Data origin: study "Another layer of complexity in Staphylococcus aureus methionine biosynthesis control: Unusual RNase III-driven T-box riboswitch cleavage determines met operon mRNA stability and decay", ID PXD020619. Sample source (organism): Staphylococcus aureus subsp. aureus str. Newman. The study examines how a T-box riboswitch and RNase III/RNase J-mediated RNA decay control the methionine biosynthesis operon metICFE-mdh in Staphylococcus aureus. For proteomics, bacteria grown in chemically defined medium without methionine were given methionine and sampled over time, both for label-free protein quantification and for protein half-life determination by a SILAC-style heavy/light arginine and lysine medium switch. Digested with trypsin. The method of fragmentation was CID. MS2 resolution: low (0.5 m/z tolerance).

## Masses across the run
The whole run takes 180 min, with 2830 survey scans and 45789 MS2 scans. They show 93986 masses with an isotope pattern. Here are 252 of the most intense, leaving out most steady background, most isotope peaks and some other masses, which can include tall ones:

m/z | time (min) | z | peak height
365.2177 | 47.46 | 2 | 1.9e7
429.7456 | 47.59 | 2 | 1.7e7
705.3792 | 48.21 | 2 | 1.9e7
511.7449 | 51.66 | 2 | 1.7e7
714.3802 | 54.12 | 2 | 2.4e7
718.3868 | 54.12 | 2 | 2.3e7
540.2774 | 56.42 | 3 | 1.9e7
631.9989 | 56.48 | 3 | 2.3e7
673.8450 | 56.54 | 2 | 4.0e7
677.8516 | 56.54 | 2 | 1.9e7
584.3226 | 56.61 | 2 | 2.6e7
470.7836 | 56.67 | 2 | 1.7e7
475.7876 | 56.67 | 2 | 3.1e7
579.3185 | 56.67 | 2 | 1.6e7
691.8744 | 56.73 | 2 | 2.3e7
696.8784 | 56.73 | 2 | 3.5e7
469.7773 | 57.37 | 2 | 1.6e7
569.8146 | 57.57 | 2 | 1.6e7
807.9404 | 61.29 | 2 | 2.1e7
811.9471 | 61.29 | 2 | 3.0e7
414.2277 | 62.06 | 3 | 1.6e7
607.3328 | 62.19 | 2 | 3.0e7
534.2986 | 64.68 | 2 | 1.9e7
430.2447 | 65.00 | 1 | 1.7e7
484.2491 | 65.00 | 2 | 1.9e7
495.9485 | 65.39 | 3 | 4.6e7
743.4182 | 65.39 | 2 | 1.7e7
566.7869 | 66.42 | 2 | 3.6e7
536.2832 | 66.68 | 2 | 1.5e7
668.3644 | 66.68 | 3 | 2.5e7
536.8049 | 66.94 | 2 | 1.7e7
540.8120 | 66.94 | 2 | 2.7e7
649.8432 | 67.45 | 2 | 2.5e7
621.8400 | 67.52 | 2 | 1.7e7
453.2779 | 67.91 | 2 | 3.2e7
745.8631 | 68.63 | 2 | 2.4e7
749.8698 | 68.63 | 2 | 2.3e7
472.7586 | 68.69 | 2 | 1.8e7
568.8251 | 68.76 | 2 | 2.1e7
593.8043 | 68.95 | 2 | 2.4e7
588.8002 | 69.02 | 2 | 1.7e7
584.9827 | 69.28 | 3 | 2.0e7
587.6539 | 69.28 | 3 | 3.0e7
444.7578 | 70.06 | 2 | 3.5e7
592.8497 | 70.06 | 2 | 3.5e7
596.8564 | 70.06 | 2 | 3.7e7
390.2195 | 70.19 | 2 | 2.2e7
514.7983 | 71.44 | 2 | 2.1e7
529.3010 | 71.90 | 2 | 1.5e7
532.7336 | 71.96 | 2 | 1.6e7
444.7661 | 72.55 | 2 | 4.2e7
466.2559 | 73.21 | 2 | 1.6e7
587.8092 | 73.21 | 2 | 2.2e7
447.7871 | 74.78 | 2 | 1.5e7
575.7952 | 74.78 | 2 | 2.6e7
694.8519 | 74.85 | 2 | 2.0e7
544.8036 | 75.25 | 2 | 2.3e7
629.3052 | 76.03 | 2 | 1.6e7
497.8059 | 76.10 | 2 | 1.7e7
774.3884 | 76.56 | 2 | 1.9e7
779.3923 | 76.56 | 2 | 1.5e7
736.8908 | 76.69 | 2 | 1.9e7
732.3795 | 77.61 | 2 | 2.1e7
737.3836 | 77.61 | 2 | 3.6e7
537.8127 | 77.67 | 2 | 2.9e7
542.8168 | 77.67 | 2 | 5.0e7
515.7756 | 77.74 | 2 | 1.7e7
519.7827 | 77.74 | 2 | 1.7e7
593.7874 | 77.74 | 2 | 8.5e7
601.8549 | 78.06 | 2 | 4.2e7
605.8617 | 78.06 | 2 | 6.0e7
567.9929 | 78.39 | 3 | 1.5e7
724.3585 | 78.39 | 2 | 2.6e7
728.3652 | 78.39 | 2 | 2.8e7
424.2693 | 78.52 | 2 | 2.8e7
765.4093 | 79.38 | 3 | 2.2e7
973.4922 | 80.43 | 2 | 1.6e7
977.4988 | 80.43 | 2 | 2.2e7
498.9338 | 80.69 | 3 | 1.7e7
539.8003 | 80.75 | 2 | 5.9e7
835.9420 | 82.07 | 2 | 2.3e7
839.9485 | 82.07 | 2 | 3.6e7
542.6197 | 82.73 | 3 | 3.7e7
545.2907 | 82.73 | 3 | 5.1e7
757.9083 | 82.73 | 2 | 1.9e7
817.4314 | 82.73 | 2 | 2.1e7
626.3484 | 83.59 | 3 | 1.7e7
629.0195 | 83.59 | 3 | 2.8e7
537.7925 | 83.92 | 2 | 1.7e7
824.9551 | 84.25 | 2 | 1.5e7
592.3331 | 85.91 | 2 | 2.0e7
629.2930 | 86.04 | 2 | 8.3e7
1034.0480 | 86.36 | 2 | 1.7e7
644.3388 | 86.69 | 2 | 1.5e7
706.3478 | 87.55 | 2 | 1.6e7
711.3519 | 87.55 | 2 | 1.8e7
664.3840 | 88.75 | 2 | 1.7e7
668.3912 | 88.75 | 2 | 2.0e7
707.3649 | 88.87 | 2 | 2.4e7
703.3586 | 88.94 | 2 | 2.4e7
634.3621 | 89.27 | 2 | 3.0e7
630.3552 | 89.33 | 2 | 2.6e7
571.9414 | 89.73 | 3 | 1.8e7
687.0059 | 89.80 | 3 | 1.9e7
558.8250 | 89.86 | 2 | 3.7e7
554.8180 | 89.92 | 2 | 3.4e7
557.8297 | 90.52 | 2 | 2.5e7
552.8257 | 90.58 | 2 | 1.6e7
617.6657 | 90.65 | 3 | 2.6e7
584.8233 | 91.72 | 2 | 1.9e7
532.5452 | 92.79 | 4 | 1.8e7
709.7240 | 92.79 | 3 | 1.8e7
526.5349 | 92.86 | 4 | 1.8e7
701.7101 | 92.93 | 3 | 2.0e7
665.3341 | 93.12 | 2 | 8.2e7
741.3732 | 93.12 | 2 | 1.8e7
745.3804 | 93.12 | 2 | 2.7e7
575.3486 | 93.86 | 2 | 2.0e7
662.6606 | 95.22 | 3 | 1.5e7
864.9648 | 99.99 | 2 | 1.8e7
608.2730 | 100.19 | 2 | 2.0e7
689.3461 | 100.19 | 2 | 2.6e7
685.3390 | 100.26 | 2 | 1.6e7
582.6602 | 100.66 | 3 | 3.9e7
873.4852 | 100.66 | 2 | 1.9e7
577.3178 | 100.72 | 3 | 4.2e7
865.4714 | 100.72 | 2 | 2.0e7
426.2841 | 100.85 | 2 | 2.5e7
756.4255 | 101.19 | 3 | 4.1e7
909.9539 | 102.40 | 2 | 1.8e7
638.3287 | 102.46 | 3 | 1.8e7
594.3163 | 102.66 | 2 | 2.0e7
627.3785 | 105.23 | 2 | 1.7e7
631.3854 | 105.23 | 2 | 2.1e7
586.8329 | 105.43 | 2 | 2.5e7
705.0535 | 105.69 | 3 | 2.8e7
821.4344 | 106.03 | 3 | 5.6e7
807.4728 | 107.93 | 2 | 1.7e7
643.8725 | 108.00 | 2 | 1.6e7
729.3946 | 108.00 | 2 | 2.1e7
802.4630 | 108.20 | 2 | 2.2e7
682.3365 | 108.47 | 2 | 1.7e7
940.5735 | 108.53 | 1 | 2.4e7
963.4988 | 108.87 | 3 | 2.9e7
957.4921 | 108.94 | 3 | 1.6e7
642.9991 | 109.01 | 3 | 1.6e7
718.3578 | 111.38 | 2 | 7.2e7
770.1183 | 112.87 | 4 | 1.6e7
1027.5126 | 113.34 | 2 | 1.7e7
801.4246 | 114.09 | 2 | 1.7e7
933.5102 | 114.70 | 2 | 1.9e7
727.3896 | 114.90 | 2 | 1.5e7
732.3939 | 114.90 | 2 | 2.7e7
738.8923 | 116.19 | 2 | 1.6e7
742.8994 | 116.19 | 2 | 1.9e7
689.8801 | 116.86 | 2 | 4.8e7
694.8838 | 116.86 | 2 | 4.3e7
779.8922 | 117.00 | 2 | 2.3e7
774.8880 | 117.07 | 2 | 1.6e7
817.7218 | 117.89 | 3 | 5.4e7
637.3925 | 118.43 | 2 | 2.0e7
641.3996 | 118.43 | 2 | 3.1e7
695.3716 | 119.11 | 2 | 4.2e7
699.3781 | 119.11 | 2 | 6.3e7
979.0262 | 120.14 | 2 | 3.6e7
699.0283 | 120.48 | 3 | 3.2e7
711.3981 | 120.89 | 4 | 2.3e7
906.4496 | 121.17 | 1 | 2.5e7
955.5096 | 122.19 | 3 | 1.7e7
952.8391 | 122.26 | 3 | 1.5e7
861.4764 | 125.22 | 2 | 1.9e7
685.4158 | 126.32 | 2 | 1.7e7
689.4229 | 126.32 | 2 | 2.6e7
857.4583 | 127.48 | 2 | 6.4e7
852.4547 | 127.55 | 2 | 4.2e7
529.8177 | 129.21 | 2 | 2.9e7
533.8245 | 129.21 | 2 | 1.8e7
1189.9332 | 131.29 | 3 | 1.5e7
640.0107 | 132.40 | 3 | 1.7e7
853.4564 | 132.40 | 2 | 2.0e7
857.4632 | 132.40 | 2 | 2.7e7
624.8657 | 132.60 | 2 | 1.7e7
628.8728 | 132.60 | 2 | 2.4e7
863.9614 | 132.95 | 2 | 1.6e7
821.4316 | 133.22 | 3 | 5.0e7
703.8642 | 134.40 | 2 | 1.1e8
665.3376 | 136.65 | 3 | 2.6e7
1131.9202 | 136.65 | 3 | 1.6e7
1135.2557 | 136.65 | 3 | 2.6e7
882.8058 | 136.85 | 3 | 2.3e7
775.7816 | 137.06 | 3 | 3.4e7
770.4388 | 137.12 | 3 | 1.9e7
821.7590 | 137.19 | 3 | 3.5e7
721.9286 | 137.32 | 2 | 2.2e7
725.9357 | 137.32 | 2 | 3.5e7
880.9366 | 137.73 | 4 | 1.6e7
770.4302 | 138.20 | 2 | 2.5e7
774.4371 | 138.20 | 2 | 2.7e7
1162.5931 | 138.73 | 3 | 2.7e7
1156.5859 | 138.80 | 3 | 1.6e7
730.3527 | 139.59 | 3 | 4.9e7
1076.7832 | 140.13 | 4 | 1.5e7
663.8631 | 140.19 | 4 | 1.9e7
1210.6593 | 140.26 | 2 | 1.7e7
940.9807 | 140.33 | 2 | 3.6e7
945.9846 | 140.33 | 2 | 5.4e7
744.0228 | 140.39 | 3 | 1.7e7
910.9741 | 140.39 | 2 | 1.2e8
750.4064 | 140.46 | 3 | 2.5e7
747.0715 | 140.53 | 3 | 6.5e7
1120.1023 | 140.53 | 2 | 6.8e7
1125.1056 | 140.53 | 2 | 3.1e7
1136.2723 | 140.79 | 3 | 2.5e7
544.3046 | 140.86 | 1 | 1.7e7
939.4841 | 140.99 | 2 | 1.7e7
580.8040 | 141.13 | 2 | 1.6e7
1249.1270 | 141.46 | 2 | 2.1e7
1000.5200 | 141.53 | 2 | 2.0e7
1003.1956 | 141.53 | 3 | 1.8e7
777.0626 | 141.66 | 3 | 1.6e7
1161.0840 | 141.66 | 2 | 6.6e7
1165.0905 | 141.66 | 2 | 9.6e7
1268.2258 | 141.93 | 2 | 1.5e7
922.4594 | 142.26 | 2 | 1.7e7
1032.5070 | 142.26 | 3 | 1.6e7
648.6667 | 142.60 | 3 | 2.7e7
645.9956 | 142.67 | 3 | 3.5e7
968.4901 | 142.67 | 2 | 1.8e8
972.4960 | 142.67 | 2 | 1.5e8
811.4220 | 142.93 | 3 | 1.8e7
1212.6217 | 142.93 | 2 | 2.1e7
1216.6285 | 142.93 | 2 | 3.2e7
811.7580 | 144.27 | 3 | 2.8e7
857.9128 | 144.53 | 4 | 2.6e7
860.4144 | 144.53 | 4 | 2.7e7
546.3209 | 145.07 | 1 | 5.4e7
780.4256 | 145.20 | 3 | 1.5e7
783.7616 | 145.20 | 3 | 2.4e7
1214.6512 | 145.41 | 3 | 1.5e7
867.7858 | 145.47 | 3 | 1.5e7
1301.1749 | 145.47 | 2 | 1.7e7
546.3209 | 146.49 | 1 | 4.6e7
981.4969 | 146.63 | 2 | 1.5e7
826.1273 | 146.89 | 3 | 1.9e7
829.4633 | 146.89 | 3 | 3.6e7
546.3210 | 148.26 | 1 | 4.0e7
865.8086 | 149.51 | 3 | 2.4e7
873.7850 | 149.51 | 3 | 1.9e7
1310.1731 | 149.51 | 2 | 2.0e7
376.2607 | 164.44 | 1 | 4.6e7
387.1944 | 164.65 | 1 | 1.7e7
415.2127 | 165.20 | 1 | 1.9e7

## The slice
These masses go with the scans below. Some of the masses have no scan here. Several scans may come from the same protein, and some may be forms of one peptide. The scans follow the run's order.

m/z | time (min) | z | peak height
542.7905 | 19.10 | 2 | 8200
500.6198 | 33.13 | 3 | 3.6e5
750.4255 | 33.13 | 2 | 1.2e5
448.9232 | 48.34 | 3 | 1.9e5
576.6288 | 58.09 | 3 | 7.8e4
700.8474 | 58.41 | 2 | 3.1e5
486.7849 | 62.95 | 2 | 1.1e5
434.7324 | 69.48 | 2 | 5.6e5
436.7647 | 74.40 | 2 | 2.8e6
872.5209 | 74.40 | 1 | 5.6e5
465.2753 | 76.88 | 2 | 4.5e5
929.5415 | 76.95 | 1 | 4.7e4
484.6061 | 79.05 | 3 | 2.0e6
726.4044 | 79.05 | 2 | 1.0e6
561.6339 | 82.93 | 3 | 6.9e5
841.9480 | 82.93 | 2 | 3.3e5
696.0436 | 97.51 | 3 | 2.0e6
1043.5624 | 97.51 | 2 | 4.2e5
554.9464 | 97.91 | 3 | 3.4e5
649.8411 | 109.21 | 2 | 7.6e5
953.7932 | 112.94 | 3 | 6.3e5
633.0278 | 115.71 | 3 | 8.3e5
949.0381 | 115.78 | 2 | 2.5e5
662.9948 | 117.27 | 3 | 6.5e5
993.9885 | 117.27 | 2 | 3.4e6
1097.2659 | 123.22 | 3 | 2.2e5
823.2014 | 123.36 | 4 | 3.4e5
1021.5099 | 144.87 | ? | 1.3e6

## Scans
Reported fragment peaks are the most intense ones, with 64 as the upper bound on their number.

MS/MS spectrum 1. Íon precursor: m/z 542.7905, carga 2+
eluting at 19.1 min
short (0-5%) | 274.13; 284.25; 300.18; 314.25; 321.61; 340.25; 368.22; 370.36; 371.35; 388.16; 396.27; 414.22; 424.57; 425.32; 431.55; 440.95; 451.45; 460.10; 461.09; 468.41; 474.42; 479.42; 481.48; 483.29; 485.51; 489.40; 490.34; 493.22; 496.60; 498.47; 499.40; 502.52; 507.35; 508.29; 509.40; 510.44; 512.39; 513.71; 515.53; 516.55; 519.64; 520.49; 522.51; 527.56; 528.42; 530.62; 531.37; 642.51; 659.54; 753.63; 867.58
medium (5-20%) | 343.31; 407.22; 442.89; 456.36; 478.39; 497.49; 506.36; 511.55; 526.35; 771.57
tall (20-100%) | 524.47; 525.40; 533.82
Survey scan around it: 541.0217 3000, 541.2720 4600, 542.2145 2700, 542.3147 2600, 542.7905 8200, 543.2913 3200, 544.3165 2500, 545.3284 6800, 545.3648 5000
Putative peptide: EALENGKPAR
Confidence: fairly high
Assigned peaks: 343.31 = y3, 528.42 = y5, 642.51 = y6, 771.57 = y7, 442.89 = y8++, 478.39 = y9++, 314.25 = b3, 425.32 = b4-H2O, 533.82 = prec-H2O++

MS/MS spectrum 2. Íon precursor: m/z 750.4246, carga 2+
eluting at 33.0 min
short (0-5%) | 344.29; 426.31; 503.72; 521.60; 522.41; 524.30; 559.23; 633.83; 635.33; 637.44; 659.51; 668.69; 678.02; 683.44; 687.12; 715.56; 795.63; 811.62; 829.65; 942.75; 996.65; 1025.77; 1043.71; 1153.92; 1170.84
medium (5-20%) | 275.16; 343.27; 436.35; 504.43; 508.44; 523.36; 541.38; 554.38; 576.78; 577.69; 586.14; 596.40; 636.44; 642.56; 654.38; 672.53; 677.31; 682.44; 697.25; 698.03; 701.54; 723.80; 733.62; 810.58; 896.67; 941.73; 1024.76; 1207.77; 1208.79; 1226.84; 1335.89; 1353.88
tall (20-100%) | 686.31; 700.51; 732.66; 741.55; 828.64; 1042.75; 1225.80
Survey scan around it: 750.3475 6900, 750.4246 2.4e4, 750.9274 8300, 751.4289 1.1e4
Putative peptide: ESIQTLKPVNDKK
Confidence: high
Assigned peaks: 275.16 = y2, 504.43 = y4, 700.51 = y6, 828.64 = y7, 941.73 = y8, 1042.75 = y9, 1170.84 = y10, 586.14 = y10++, 642.56 = y11++, 686.31 = y12++, 672.53 = b6, 996.65 = b9, 1225.80 = b11, 1353.88 = b12, 682.44 = y6-H2O, 810.58 = y7-H2O, 1024.76 = y9-H2O, 541.38 = b5-H2O, 654.38 = b6-H2O, 1207.77 = b11-H2O, 1335.89 = b12-H2O, 741.55 = prec-H2O++, 701.54 = y6 isotope, 829.65 = y7 isotope, 942.75 = y8 isotope, 1043.71 = y9 isotope, 1226.84 = b11 isotope

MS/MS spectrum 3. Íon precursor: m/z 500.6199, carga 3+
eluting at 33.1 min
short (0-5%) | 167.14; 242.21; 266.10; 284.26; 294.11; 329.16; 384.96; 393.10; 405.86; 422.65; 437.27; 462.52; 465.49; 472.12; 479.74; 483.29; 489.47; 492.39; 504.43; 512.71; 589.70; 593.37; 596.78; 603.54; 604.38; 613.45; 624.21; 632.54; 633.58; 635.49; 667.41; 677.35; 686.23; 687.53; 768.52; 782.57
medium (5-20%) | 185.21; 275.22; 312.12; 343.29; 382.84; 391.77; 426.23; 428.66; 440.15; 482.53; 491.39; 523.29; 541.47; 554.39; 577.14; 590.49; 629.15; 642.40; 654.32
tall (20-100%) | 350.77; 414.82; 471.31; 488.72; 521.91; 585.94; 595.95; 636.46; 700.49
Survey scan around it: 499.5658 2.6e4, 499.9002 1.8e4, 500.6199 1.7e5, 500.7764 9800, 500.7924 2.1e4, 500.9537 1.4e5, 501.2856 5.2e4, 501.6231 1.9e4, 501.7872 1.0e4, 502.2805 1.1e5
Same neutral mass as scan 2, in a different charge state and at about the same time. Shared peaks include scan 2's y2, y6, y10++ and y11++.
Putative peptide: ESIQTLKPVNDKK
Confidence: high
Assigned peaks: 275.22 = y2, 700.49 = y6, 350.77 = y6++, 414.82 = y7++, 471.31 = y8++, 521.91 = y9++, 585.94 = y10++, 642.40 = y11++, 312.12 = b3-H2O, 654.32 = b6-H2O, 391.77 = b7-H2O++, 440.15 = b4-H2O or b8-H2O++

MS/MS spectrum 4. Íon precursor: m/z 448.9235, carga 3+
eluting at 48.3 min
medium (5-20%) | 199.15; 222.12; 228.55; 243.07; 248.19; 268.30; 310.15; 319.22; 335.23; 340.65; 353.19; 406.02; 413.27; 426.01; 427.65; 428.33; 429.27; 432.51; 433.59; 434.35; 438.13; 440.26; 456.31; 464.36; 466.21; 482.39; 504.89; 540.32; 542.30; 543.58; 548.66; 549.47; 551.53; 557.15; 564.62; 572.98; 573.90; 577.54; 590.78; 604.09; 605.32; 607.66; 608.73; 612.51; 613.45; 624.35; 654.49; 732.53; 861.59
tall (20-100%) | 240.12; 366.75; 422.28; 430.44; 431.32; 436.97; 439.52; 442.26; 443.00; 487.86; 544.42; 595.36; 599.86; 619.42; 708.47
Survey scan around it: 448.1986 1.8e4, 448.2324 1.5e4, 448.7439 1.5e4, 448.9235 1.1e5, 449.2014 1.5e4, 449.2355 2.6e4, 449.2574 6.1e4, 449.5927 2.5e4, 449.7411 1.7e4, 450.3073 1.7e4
Putative peptide: EKIIEIYHATK
Confidence: high
Assigned peaks: 248.19 = y2, 319.22 = y3, 456.31 = y4, 619.42 = y5, 310.15 = y5++, 732.53 = y6, 861.59 = y7, 431.32 = y7++, 487.86 = y8++, 544.42 = y9++, 608.73 = y10++, 549.47 = b9++, 366.75 = y6++ or b9+++

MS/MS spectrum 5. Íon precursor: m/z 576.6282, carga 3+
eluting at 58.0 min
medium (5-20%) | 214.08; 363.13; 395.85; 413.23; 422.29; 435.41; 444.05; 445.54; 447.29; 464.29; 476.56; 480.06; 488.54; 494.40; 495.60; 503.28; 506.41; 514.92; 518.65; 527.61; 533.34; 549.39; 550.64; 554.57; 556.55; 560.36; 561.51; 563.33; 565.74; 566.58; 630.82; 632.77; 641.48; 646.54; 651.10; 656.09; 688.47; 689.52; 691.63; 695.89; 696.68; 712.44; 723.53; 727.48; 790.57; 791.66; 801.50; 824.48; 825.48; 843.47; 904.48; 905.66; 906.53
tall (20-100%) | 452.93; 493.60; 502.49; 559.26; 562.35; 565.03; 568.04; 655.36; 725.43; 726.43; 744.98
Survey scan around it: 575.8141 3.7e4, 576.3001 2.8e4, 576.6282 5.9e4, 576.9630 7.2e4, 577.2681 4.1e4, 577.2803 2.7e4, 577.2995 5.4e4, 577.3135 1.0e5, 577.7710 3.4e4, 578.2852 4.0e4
Putative peptide: [Carbamidomethyl]-VGHLPGATNVYDVNSK
Confidence: low
Assigned peaks: 447.29 = y4, 562.35 = y5, 725.43 = y6, 824.48 = y7, 214.08 = b2, 464.29 = b4, 790.57 = b8, 395.85 = b8++, 904.48 = b9, 452.93 = b9++, 502.49 = b10++, 641.48 = b12++, 444.05 = b9-H2O++, 563.33 = y5 isotope, 726.43 = y6 isotope

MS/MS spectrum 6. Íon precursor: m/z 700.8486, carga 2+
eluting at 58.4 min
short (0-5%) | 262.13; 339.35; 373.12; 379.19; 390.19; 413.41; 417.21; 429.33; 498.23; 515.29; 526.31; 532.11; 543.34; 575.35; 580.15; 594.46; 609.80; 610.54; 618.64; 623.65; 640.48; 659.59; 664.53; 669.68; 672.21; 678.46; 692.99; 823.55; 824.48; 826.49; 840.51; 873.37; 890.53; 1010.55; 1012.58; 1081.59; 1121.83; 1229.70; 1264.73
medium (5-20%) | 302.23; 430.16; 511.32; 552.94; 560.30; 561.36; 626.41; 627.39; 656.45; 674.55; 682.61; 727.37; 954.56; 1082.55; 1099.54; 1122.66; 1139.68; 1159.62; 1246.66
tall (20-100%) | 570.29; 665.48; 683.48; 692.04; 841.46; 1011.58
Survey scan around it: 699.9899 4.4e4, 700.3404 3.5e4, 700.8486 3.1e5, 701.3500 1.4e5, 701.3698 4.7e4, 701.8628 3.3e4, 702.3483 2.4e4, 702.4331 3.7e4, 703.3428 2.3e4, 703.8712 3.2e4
Putative peptide: FNQGINTDGDALK[Label:13C(6)15N(2)]
Confidence: high
Assigned peaks: 339.35 = y3, 511.32 = y5, 626.41 = y6, 727.37 = y7, 841.46 = y8, 954.56 = y9, 1011.58 = y10, 1139.68 = y11, 570.29 = y11++, 627.39 = y12++, 262.13 = b2, 390.19 = b3, 560.30 = b5, 890.53 = b8, 1246.66 = b12, 823.55 = y8-H2O, 824.48 = y8-NH3, 1122.66 = y11-NH3, 561.36 = y11-H2O++, 373.12 = b3-NH3, 429.33 = b4-H2O, 430.16 = b4-NH3, 543.34 = b5-NH3, 656.45 = b6-H2O, 873.37 = b8-NH3, 692.04 = prec-H2O++, 1012.58 = y10 isotope

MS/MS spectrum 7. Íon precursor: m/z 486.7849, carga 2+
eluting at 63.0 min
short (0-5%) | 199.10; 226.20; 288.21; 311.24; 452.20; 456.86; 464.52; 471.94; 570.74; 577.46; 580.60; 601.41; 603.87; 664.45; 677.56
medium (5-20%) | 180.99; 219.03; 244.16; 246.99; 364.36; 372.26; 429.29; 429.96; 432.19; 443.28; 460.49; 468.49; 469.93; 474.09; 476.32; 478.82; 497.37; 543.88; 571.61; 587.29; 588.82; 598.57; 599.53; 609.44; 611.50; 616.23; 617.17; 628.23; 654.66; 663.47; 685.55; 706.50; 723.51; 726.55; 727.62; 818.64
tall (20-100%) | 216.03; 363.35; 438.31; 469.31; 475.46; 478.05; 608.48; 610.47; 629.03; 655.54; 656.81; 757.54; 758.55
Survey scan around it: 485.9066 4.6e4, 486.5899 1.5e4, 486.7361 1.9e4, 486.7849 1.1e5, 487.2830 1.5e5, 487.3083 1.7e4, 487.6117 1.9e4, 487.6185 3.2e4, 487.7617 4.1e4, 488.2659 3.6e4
Putative peptide: SQFLTQLK[Label:13C(6)15N(2)]
Confidence: high
Assigned peaks: 497.37 = y4, 610.47 = y5, 757.54 = y6, 443.28 = y7++, 216.03 = b2, 363.35 = b3, 476.32 = b4, 577.46 = b5, 818.64 = b7, 199.10 = b2-NH3, 478.05 = prec-H2O++, 364.36 = b3 isotope, 611.50 = y5 isotope, 758.55 = y6 isotope

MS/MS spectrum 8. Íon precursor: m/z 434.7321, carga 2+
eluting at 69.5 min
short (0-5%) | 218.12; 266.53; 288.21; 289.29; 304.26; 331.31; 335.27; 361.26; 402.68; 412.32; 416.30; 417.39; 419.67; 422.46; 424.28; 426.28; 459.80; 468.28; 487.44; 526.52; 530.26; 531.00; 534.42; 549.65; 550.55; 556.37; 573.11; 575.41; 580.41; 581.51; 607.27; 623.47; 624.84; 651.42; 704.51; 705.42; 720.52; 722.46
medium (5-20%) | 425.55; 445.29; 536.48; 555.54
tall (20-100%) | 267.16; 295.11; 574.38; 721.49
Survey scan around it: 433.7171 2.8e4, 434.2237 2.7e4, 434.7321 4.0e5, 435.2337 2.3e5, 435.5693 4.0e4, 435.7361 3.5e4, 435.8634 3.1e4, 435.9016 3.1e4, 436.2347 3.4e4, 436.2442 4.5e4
Putative peptide: FFENIAK
Confidence: high
Assigned peaks: 218.12 = y2, 445.29 = y4, 574.38 = y5, 721.49 = y6, 295.11 = b2, 651.42 = b5, 722.46 = b6, 705.42 = b6-NH3, 267.16 = a2, 425.55 = prec-H2O++, 575.41 = y5 isotope

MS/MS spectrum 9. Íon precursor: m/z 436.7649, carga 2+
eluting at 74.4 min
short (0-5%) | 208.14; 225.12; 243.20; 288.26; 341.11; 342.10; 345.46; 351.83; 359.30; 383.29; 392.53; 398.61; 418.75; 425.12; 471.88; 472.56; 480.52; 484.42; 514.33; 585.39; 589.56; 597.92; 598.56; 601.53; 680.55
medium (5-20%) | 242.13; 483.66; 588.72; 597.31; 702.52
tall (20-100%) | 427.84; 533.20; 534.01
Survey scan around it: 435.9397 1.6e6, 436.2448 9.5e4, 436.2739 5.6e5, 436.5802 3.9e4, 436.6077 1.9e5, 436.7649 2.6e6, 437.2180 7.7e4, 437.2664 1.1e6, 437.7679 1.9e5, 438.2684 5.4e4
Putative peptide: GLTELALR
Confidence: high
Assigned peaks: 359.30 = y3, 601.53 = y5, 702.52 = y6, 351.83 = y6++, 427.84 = prec-H2O++

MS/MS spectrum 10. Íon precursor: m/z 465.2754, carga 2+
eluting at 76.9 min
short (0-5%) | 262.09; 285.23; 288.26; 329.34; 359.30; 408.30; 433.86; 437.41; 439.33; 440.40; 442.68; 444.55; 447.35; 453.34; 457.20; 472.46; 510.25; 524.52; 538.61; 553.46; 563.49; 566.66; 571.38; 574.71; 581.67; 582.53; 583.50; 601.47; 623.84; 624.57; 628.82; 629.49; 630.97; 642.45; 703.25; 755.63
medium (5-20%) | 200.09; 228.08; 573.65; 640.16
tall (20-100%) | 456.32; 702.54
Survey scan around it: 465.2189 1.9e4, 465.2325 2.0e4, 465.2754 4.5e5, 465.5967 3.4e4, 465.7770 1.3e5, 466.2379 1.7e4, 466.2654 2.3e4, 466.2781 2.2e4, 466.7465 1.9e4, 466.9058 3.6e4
Compared with scan 9, this peptide measures about 57.02 Da heavier. Shared peaks include that scan's y3, y5 and y6.
Putative peptide: [Carbamidomethyl]-GLTELALR
Confidence: fairly high
Assigned peaks: 288.26 = y2, 359.30 = y3, 472.46 = y4, 601.47 = y5, 702.54 = y6, 408.30 = y7++, 228.08 = b2, 329.34 = b3, 642.45 = b6, 440.40 = b4-H2O, 200.09 = a2, 456.32 = prec-H2O++

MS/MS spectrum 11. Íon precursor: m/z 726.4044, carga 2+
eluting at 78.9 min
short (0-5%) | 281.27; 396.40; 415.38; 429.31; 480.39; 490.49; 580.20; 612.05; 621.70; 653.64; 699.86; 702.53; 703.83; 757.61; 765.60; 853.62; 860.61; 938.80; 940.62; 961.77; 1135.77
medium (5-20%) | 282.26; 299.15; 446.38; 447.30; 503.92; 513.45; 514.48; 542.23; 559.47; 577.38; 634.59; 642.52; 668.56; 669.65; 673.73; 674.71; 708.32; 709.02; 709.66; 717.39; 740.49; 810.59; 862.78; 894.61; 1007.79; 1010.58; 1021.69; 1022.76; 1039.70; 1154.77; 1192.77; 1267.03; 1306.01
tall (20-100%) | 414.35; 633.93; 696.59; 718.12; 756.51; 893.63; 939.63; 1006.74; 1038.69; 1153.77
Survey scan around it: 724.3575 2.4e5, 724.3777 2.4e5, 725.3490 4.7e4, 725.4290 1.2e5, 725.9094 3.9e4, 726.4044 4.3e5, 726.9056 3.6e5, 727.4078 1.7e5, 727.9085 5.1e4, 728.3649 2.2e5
Putative peptide: NALFLHNEVPGIK
Confidence: high
Assigned peaks: 414.35 = y4, 513.45 = y5, 642.52 = y6, 756.51 = y7, 893.63 = y8, 1006.74 = y9, 503.92 = y9++, 1153.77 = y10, 577.38 = y10++, 633.93 = y11++, 669.65 = y12++, 299.15 = b3, 446.38 = b4, 559.47 = b5, 696.59 = b6, 810.59 = b7, 939.63 = b8, 1038.69 = b9, 1192.77 = b11, 396.40 = y4-H2O, 281.27 = b3-H2O, 282.26 = b3-NH3, 429.31 = b4-NH3, 1021.69 = b9-NH3, 668.56 = a6, 717.39 = prec-H2O++, 415.38 = y4 isotope, 514.48 = y5 isotope, 757.61 = y7 isotope, 894.61 = y8 isotope, 940.62 = b8 isotope, 1007.79 = y9 isotope, 1022.76 = b9-NH3 isotope, 1039.70 = b9 isotope, 1154.77 = y10 isotope

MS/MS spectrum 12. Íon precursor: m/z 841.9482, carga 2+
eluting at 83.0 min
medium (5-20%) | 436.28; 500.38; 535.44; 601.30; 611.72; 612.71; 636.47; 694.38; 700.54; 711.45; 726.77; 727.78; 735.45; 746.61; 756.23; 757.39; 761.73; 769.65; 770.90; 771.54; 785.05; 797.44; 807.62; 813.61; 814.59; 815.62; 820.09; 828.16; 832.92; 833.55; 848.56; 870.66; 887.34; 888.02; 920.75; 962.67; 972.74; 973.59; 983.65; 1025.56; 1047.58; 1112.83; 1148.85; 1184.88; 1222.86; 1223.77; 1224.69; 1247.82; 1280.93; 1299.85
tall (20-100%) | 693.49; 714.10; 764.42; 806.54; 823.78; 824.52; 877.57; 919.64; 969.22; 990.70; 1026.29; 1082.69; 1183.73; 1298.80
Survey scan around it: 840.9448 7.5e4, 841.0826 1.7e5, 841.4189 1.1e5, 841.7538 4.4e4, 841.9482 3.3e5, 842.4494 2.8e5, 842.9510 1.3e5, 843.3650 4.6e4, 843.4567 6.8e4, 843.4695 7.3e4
Putative peptide: AANKDTYILGTVGGFR
Confidence: high
Assigned peaks: 436.28 = y4, 535.44 = y5, 636.47 = y6, 693.49 = y7, 806.54 = y8, 919.64 = y9, 1082.69 = y10, 1183.73 = y11, 1298.80 = y12, 714.10 = y13++, 500.38 = b5, 601.30 = b6, 764.42 = b7, 877.57 = b8, 990.70 = b9, 1047.58 = b10, 1148.85 = b11, 1247.82 = b12, 972.74 = b9-H2O, 973.59 = b9-NH3, 962.67 = a9, 832.92 = prec-H2O++, 694.38 = y7 isotope, 807.62 = y8 isotope, 920.75 = y9 isotope, 1184.88 = y11 isotope, 1299.85 = y12 isotope

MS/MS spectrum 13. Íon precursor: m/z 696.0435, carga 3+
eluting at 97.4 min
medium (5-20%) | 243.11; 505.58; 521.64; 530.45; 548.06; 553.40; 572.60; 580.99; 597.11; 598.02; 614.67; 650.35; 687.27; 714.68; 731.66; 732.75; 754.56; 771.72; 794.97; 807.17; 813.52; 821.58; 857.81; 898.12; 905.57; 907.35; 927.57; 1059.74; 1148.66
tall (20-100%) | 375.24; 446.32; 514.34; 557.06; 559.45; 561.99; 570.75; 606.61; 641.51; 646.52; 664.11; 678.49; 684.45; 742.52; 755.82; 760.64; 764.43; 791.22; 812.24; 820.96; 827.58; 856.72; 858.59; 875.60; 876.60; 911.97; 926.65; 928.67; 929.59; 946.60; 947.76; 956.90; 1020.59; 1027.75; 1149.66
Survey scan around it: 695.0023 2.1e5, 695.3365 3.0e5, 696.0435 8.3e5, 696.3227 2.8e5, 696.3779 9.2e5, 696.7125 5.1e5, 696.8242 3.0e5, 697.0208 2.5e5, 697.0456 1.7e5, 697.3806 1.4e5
Putative peptide: LDKANVDAVTLADNSLATVR
Confidence: high
Assigned peaks: 375.24 = y3, 446.32 = y4, 559.45 = y5, 646.52 = y6, 760.64 = y7, 875.60 = y8, 946.60 = y9, 1059.74 = y10, 530.45 = y10++, 580.99 = y11++, 929.59 = y18++, 641.51 = b6, 827.58 = b8, 926.65 = b9, 1027.75 = b10, 514.34 = b10++, 606.61 = b12++, 664.11 = b13++, 820.96 = b16++, 856.72 = b17++, 907.35 = b18++, 956.90 = b19++, 714.68 = y14-H2O++, 505.58 = b10-H2O++, 898.12 = b18-H2O++, 876.60 = y8 isotope, 927.57 = b9 isotope

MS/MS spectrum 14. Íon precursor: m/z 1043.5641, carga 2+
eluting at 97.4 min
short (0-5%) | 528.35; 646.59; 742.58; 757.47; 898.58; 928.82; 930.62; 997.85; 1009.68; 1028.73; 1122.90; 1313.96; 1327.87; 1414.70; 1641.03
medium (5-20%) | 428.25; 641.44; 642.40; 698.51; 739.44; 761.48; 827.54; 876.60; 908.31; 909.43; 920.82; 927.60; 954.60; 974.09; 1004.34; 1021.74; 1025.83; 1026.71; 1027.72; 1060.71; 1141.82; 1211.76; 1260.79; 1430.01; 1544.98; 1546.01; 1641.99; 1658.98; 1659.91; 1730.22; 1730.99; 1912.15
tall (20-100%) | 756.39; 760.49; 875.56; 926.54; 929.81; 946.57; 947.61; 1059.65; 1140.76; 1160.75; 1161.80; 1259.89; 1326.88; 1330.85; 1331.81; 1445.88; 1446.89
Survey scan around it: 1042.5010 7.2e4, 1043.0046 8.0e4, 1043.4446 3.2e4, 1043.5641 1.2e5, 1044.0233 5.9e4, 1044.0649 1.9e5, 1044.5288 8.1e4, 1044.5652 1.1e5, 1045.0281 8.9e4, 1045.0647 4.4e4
Same neutral mass as scan 13, at another charge and at about the same time. Shared peaks include scan 13's b9, b10, y6, y7, y8, y9, y10 and y18++.
Putative peptide: LDKANVDAVTLADNSLATVR
Confidence: high
Assigned peaks: 646.59 = y6, 760.49 = y7, 875.56 = y8, 946.57 = y9, 1059.65 = y10, 1160.75 = y11, 1259.89 = y12, 1330.85 = y13, 1445.88 = y14, 1544.98 = y15, 1658.98 = y16, 929.81 = y18++, 641.44 = b6, 756.39 = b7, 827.54 = b8, 926.54 = b9, 1027.72 = b10, 1140.76 = b11, 1211.76 = b12, 1326.88 = b13, 1912.15 = b19, 742.58 = y7-H2O, 1641.99 = y16-NH3, 920.82 = y18-H2O++, 739.44 = b7-NH3, 1009.68 = b10-H2O, 898.58 = a9, 642.40 = b6 isotope, 757.47 = b7 isotope, 761.48 = y7 isotope, 876.60 = y8 isotope, 927.60 = b9 isotope, 947.61 = y9 isotope, 1028.73 = b10 isotope, 1060.71 = y10 isotope, 1141.82 = b11 isotope, 1161.80 = y11 isotope, 1260.79 = y12 isotope, 1327.87 = b13 isotope, 1331.81 = y13 isotope, 1446.89 = y14 isotope, 1546.01 = y15 isotope, 1659.91 = y16 isotope

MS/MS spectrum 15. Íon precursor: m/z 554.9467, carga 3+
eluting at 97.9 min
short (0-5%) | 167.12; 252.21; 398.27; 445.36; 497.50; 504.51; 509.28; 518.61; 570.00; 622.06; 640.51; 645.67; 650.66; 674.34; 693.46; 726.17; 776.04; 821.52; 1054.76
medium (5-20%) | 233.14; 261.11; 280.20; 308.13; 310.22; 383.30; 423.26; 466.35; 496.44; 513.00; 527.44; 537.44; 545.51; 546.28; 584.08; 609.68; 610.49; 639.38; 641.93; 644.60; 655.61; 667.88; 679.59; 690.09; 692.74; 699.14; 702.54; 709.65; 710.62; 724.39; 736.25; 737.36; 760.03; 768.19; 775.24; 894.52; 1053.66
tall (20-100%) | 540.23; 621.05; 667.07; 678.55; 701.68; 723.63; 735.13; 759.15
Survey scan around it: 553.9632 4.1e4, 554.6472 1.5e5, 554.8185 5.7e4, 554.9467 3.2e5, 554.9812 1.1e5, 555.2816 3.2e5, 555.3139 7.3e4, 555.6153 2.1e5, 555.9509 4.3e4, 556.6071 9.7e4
Putative peptide: [Carbamidomethyl]-HLDTDRFFENIAK
Confidence: fairly high
Assigned peaks: 445.36 = y4, 513.00 = y8++, 621.05 = y10++, 678.55 = y11++, 735.13 = y12++, 308.13 = b2, 423.26 = b3, 639.38 = b5, 398.27 = b6++, 545.51 = b8++, 609.68 = b9++, 667.07 = b10++, 723.63 = b11++, 759.15 = b12++, 167.12 = a1, 280.20 = a2, 640.51 = b5 isotope

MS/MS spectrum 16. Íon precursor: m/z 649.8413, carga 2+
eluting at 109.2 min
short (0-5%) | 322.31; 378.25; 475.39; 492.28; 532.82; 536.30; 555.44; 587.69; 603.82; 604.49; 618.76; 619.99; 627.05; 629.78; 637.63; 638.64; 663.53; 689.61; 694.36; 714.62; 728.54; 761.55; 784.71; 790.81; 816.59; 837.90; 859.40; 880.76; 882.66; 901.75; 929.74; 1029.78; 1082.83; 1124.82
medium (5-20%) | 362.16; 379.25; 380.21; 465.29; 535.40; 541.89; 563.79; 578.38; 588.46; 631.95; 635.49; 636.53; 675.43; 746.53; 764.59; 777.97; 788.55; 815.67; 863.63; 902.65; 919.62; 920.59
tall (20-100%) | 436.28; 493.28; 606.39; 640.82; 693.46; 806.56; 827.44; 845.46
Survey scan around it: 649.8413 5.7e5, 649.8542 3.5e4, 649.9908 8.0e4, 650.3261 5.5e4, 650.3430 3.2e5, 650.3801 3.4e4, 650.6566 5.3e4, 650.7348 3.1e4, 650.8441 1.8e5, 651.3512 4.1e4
Against scan 12, the neutral mass is about 384.21 Da lighter. The peaks in common include scan 12's y4, y5, y6, y7, y8 and y9. Moved by the same mass: that scan's b7 to 380.21 (b3 here), b8 to 493.28 (b4 here), b9 to 606.39 (b5 here), b10 to 663.53 (b6 here), b11 to 764.59 (b7 here).
Putative peptide: DTYILGTVGGFR
Confidence: high
Assigned peaks: 322.31 = y2, 379.25 = y3, 436.28 = y4, 535.40 = y5, 636.53 = y6, 693.46 = y7, 806.56 = y8, 919.62 = y9, 541.89 = y10++, 380.21 = b3, 493.28 = b4, 606.39 = b5, 663.53 = b6, 764.59 = b7, 863.63 = b8, 920.59 = b9, 675.43 = y7-H2O, 788.55 = y8-H2O, 362.16 = b3-H2O, 475.39 = b4-H2O, 588.46 = b5-H2O, 746.53 = b7-H2O, 845.46 = b8-H2O, 465.29 = a4, 578.38 = a5, 640.82 = prec-H2O++, 536.30 = y5 isotope, 637.63 = y6 isotope, 694.36 = y7 isotope

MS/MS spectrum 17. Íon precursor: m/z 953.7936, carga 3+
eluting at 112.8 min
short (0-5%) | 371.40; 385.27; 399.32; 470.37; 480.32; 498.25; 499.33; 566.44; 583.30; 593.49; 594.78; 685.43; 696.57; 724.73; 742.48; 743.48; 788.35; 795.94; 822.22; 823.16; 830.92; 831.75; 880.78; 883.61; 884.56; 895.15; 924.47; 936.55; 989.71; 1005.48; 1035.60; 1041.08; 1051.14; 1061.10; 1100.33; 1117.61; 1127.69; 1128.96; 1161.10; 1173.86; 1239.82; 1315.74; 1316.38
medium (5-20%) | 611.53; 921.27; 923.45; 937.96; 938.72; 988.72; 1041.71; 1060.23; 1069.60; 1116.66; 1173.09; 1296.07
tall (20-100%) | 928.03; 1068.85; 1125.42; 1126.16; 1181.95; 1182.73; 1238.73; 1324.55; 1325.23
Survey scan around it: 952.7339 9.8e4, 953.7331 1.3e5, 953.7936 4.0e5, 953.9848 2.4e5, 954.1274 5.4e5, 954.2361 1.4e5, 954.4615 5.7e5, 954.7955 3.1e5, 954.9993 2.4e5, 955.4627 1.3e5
Putative peptide: VLGDIIIC[Carbamidomethyl]TDVAQEQANNYGHSFER[Label:13C(6)15N(4)]
Confidence: high
Assigned peaks: 830.92 = y14++, 937.96 = y16++, 988.72 = y17++, 1068.85 = y18++, 1125.42 = y19++, 1181.95 = y20++, 1324.55 = y23++, 385.27 = b4, 498.25 = b5, 611.53 = b6

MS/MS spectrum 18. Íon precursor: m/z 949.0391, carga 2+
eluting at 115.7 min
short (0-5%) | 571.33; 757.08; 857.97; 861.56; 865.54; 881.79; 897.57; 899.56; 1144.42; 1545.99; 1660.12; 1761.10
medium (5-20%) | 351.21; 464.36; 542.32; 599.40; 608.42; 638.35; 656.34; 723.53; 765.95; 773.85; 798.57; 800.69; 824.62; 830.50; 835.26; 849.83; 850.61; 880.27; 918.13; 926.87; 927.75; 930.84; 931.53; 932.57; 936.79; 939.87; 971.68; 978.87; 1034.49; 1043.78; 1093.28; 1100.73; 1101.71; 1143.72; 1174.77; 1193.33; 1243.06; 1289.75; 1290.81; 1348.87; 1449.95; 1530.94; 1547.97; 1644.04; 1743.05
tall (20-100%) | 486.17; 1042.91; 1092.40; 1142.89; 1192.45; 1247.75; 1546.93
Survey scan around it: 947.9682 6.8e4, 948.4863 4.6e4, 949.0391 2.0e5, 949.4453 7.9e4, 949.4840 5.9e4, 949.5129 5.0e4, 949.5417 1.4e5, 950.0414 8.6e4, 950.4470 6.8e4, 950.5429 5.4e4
Putative peptide: K[Label:13C(6)15N(2)]TLPTTFEFTDIAGIVK[Label:13C(6)15N(2)]
Confidence: fairly high
Alternative assignments: K[Label:13C(6)15N(2)]TIPTTFEFTDIAGIVK[Label:13C(6)15N(2)], very low
I/L variants: identical fragment masses.
Assigned peaks (best match): 608.42 = y6, 723.53 = y7, 824.62 = y8, 971.68 = y9, 1100.73 = y10, 1247.75 = y11, 1348.87 = y12, 1449.95 = y13, 1546.93 = y14, 1660.12 = y15, 830.50 = y15++, 1761.10 = y16, 351.21 = b3, 1174.77 = b10, 1289.75 = b11, 1530.94 = b14, 1644.04 = b15, 1101.71 = y10 isotope, 1290.81 = b11 isotope, 1547.97 = y14 isotope

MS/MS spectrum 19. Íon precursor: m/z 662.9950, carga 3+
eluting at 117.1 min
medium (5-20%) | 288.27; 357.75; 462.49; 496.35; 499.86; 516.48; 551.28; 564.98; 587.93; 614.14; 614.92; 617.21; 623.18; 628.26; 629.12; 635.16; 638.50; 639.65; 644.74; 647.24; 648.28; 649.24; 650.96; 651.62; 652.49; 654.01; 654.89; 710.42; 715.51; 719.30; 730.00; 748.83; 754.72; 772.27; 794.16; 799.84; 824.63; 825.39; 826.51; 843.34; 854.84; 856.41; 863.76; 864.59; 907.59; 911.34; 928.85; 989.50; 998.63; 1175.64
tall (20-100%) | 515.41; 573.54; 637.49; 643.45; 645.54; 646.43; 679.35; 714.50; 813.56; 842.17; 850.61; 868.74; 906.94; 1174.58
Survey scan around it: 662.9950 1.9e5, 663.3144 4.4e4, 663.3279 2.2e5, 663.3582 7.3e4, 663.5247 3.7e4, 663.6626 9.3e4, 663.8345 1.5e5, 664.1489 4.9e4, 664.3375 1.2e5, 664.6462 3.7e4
Putative peptide: YSDNAQYFGQVAQNLIR
Confidence: high
Assigned peaks: 288.27 = y2, 515.41 = y4, 643.45 = y5, 714.50 = y6, 357.75 = y6++, 813.56 = y7, 998.63 = y9, 499.86 = y9++, 573.54 = y10++, 719.30 = y12++, 754.72 = y13++, 551.28 = b5, 679.35 = b6, 989.50 = b8, 1174.58 = b10, 587.93 = b10++, 637.49 = b11++, 794.16 = b14++, 850.61 = b15++, 906.94 = b16++, 462.49 = y8-H2O++, 825.39 = b7-NH3, 516.48 = y4 isotope, 715.51 = y6 isotope, 826.51 = b7-NH3 isotope, 1175.64 = b10 isotope

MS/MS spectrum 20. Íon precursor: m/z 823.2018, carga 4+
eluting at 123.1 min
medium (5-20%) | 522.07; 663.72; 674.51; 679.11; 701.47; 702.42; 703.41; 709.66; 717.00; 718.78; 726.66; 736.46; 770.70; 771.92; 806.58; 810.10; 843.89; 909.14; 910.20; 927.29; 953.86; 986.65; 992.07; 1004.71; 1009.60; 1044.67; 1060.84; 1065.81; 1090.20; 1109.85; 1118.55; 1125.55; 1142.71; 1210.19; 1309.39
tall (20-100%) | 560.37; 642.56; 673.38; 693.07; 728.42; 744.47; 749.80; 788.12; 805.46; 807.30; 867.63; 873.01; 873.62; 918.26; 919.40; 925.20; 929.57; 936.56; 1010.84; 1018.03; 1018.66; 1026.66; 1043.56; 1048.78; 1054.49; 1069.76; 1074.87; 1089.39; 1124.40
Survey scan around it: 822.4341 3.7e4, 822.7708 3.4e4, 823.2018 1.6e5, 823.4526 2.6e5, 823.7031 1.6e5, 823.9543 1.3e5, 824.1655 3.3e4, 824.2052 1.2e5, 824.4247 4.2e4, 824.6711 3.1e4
Putative peptide: KKYDIPIIAQLTASNTNYLVNGQAINEGLK
Confidence: high
Assigned peaks: 560.37 = y5, 673.38 = y6, 744.47 = y7, 929.57 = y9, 1043.56 = y10, 918.26 = y17++, 953.86 = y18++, 1060.84 = y20++, 522.07 = b9++, 642.56 = b11++, 693.07 = b12++, 936.56 = b17++, 1018.03 = b18++, 1074.87 = b19++, 1124.40 = b20++, 788.12 = b21+++, 1309.39 = b24++, 1065.81 = b19-H2O++, 728.42 = b6-NH3 or b13++, 1142.71 = y11 or a10, 674.51 = y6 isotope, 1044.67 = y10 isotope

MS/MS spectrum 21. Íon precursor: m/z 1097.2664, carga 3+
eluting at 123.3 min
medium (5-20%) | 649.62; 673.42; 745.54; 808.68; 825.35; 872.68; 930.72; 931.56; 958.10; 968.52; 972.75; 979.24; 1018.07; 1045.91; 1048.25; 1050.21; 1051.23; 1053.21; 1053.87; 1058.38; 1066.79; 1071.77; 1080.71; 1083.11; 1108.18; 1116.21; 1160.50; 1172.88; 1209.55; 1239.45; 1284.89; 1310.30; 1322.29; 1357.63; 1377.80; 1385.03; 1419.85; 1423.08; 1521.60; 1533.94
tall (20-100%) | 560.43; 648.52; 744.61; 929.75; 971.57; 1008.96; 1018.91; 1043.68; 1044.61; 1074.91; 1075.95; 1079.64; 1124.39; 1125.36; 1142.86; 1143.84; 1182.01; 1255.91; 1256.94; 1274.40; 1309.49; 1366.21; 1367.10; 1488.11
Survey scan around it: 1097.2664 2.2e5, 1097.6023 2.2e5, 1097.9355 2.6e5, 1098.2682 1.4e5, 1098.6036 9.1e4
Same neutral mass as scan 20, at another charge and at about the same time. Recurring here: scan 20's b18++, b19++, b20++, b24++, y5, y7, y9 and y10.
Putative peptide: KKYDIPIIAQLTASNTNYLVNGQAINEGLK
Confidence: fairly high
Assigned peaks: 560.43 = y5, 744.61 = y7, 872.68 = y8, 929.75 = y9, 1043.68 = y10, 1142.86 = y11, 1255.91 = y12, 1160.50 = y22++, 648.52 = b5, 1385.03 = b12, 1018.07 = b18++, 1074.91 = b19++, 1124.39 = b20++, 1309.49 = b24++, 1366.21 = b25++, 1423.08 = b26++, 808.68 = y15-H2O++, 649.62 = b5 isotope, 930.72 = y9 isotope, 1044.61 = y10 isotope, 1143.84 = y11 isotope

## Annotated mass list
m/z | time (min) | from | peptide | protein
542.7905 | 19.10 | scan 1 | EALENGKPAR | ychF
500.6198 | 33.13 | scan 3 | ESIQTLKPVNDKK | metH
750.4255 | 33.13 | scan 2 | ESIQTLKPVNDKK | metH
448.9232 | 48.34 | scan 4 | EKIIEIYHATK | metH
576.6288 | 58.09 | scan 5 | [Carbamidomethyl]-VGHLPGATNVYDVNSK (uncertain) | metH, if the peptide is right
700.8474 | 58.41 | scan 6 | FNQGINTDGDALK[Label:13C(6)15N(2)] | metH
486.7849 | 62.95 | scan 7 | SQFLTQLK[Label:13C(6)15N(2)] | metH
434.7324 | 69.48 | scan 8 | FFENIAK | metH
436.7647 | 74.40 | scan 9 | GLTELALR | metH
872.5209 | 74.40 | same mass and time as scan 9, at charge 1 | GLTELALR | metH
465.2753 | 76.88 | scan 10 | [Carbamidomethyl]-GLTELALR | metH
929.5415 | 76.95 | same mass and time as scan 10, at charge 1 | [Carbamidomethyl]-GLTELALR | metH
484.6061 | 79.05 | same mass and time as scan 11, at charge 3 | NALFLHNEVPGIK | metH
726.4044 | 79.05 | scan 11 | NALFLHNEVPGIK | metH
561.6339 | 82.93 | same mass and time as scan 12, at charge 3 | AANKDTYILGTVGGFR | metH
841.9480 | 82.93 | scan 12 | AANKDTYILGTVGGFR | metH
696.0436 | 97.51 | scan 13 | LDKANVDAVTLADNSLATVR | metH
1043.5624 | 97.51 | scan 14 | LDKANVDAVTLADNSLATVR | metH
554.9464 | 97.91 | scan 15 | [Carbamidomethyl]-HLDTDRFFENIAK | metH
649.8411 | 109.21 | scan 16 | DTYILGTVGGFR | metH
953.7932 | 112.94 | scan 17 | VLGDIIIC[Carbamidomethyl]TDVAQEQANNYGHSFER[Label:13C(6)15N(4)] | ybeY
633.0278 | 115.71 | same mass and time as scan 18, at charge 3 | K[Label:13C(6)15N(2)]TLPTTFEFTDIAGIVK[Label:13C(6)15N(2)] | ychF
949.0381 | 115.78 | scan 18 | K[Label:13C(6)15N(2)]TLPTTFEFTDIAGIVK[Label:13C(6)15N(2)] | ychF
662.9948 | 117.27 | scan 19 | YSDNAQYFGQVAQNLIR | metH
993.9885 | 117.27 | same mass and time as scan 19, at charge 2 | YSDNAQYFGQVAQNLIR | metH
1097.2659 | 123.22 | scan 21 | KKYDIPIIAQLTASNTNYLVNGQAINEGLK | metH
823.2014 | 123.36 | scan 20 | KKYDIPIIAQLTASNTNYLVNGQAINEGLK | metH
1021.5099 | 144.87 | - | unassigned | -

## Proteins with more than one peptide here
- Scans 1 and 18: 2 peptides of Ribosome-binding ATPase YchF (ychF, A0A0H3K6X1). These scans cover residues 62-78 and 170-179 of its 365 residues.
- Scans 2, 3, 4, 6, 7, 8, 9, 10, 11, 12, 13, 14, 15, 16, 19, 20 and 21: 13 peptides of 5-methyltetrahydrofolate-homocysteine methyltransferase (metH, A0A0H3KAS5). These scans cover residues 2-9, 93-108, 159-188, 242-258, 280-292, 332-364, 437-457, 502-512 and 530-542 of its 613 residues. Scan 5 may belong here too.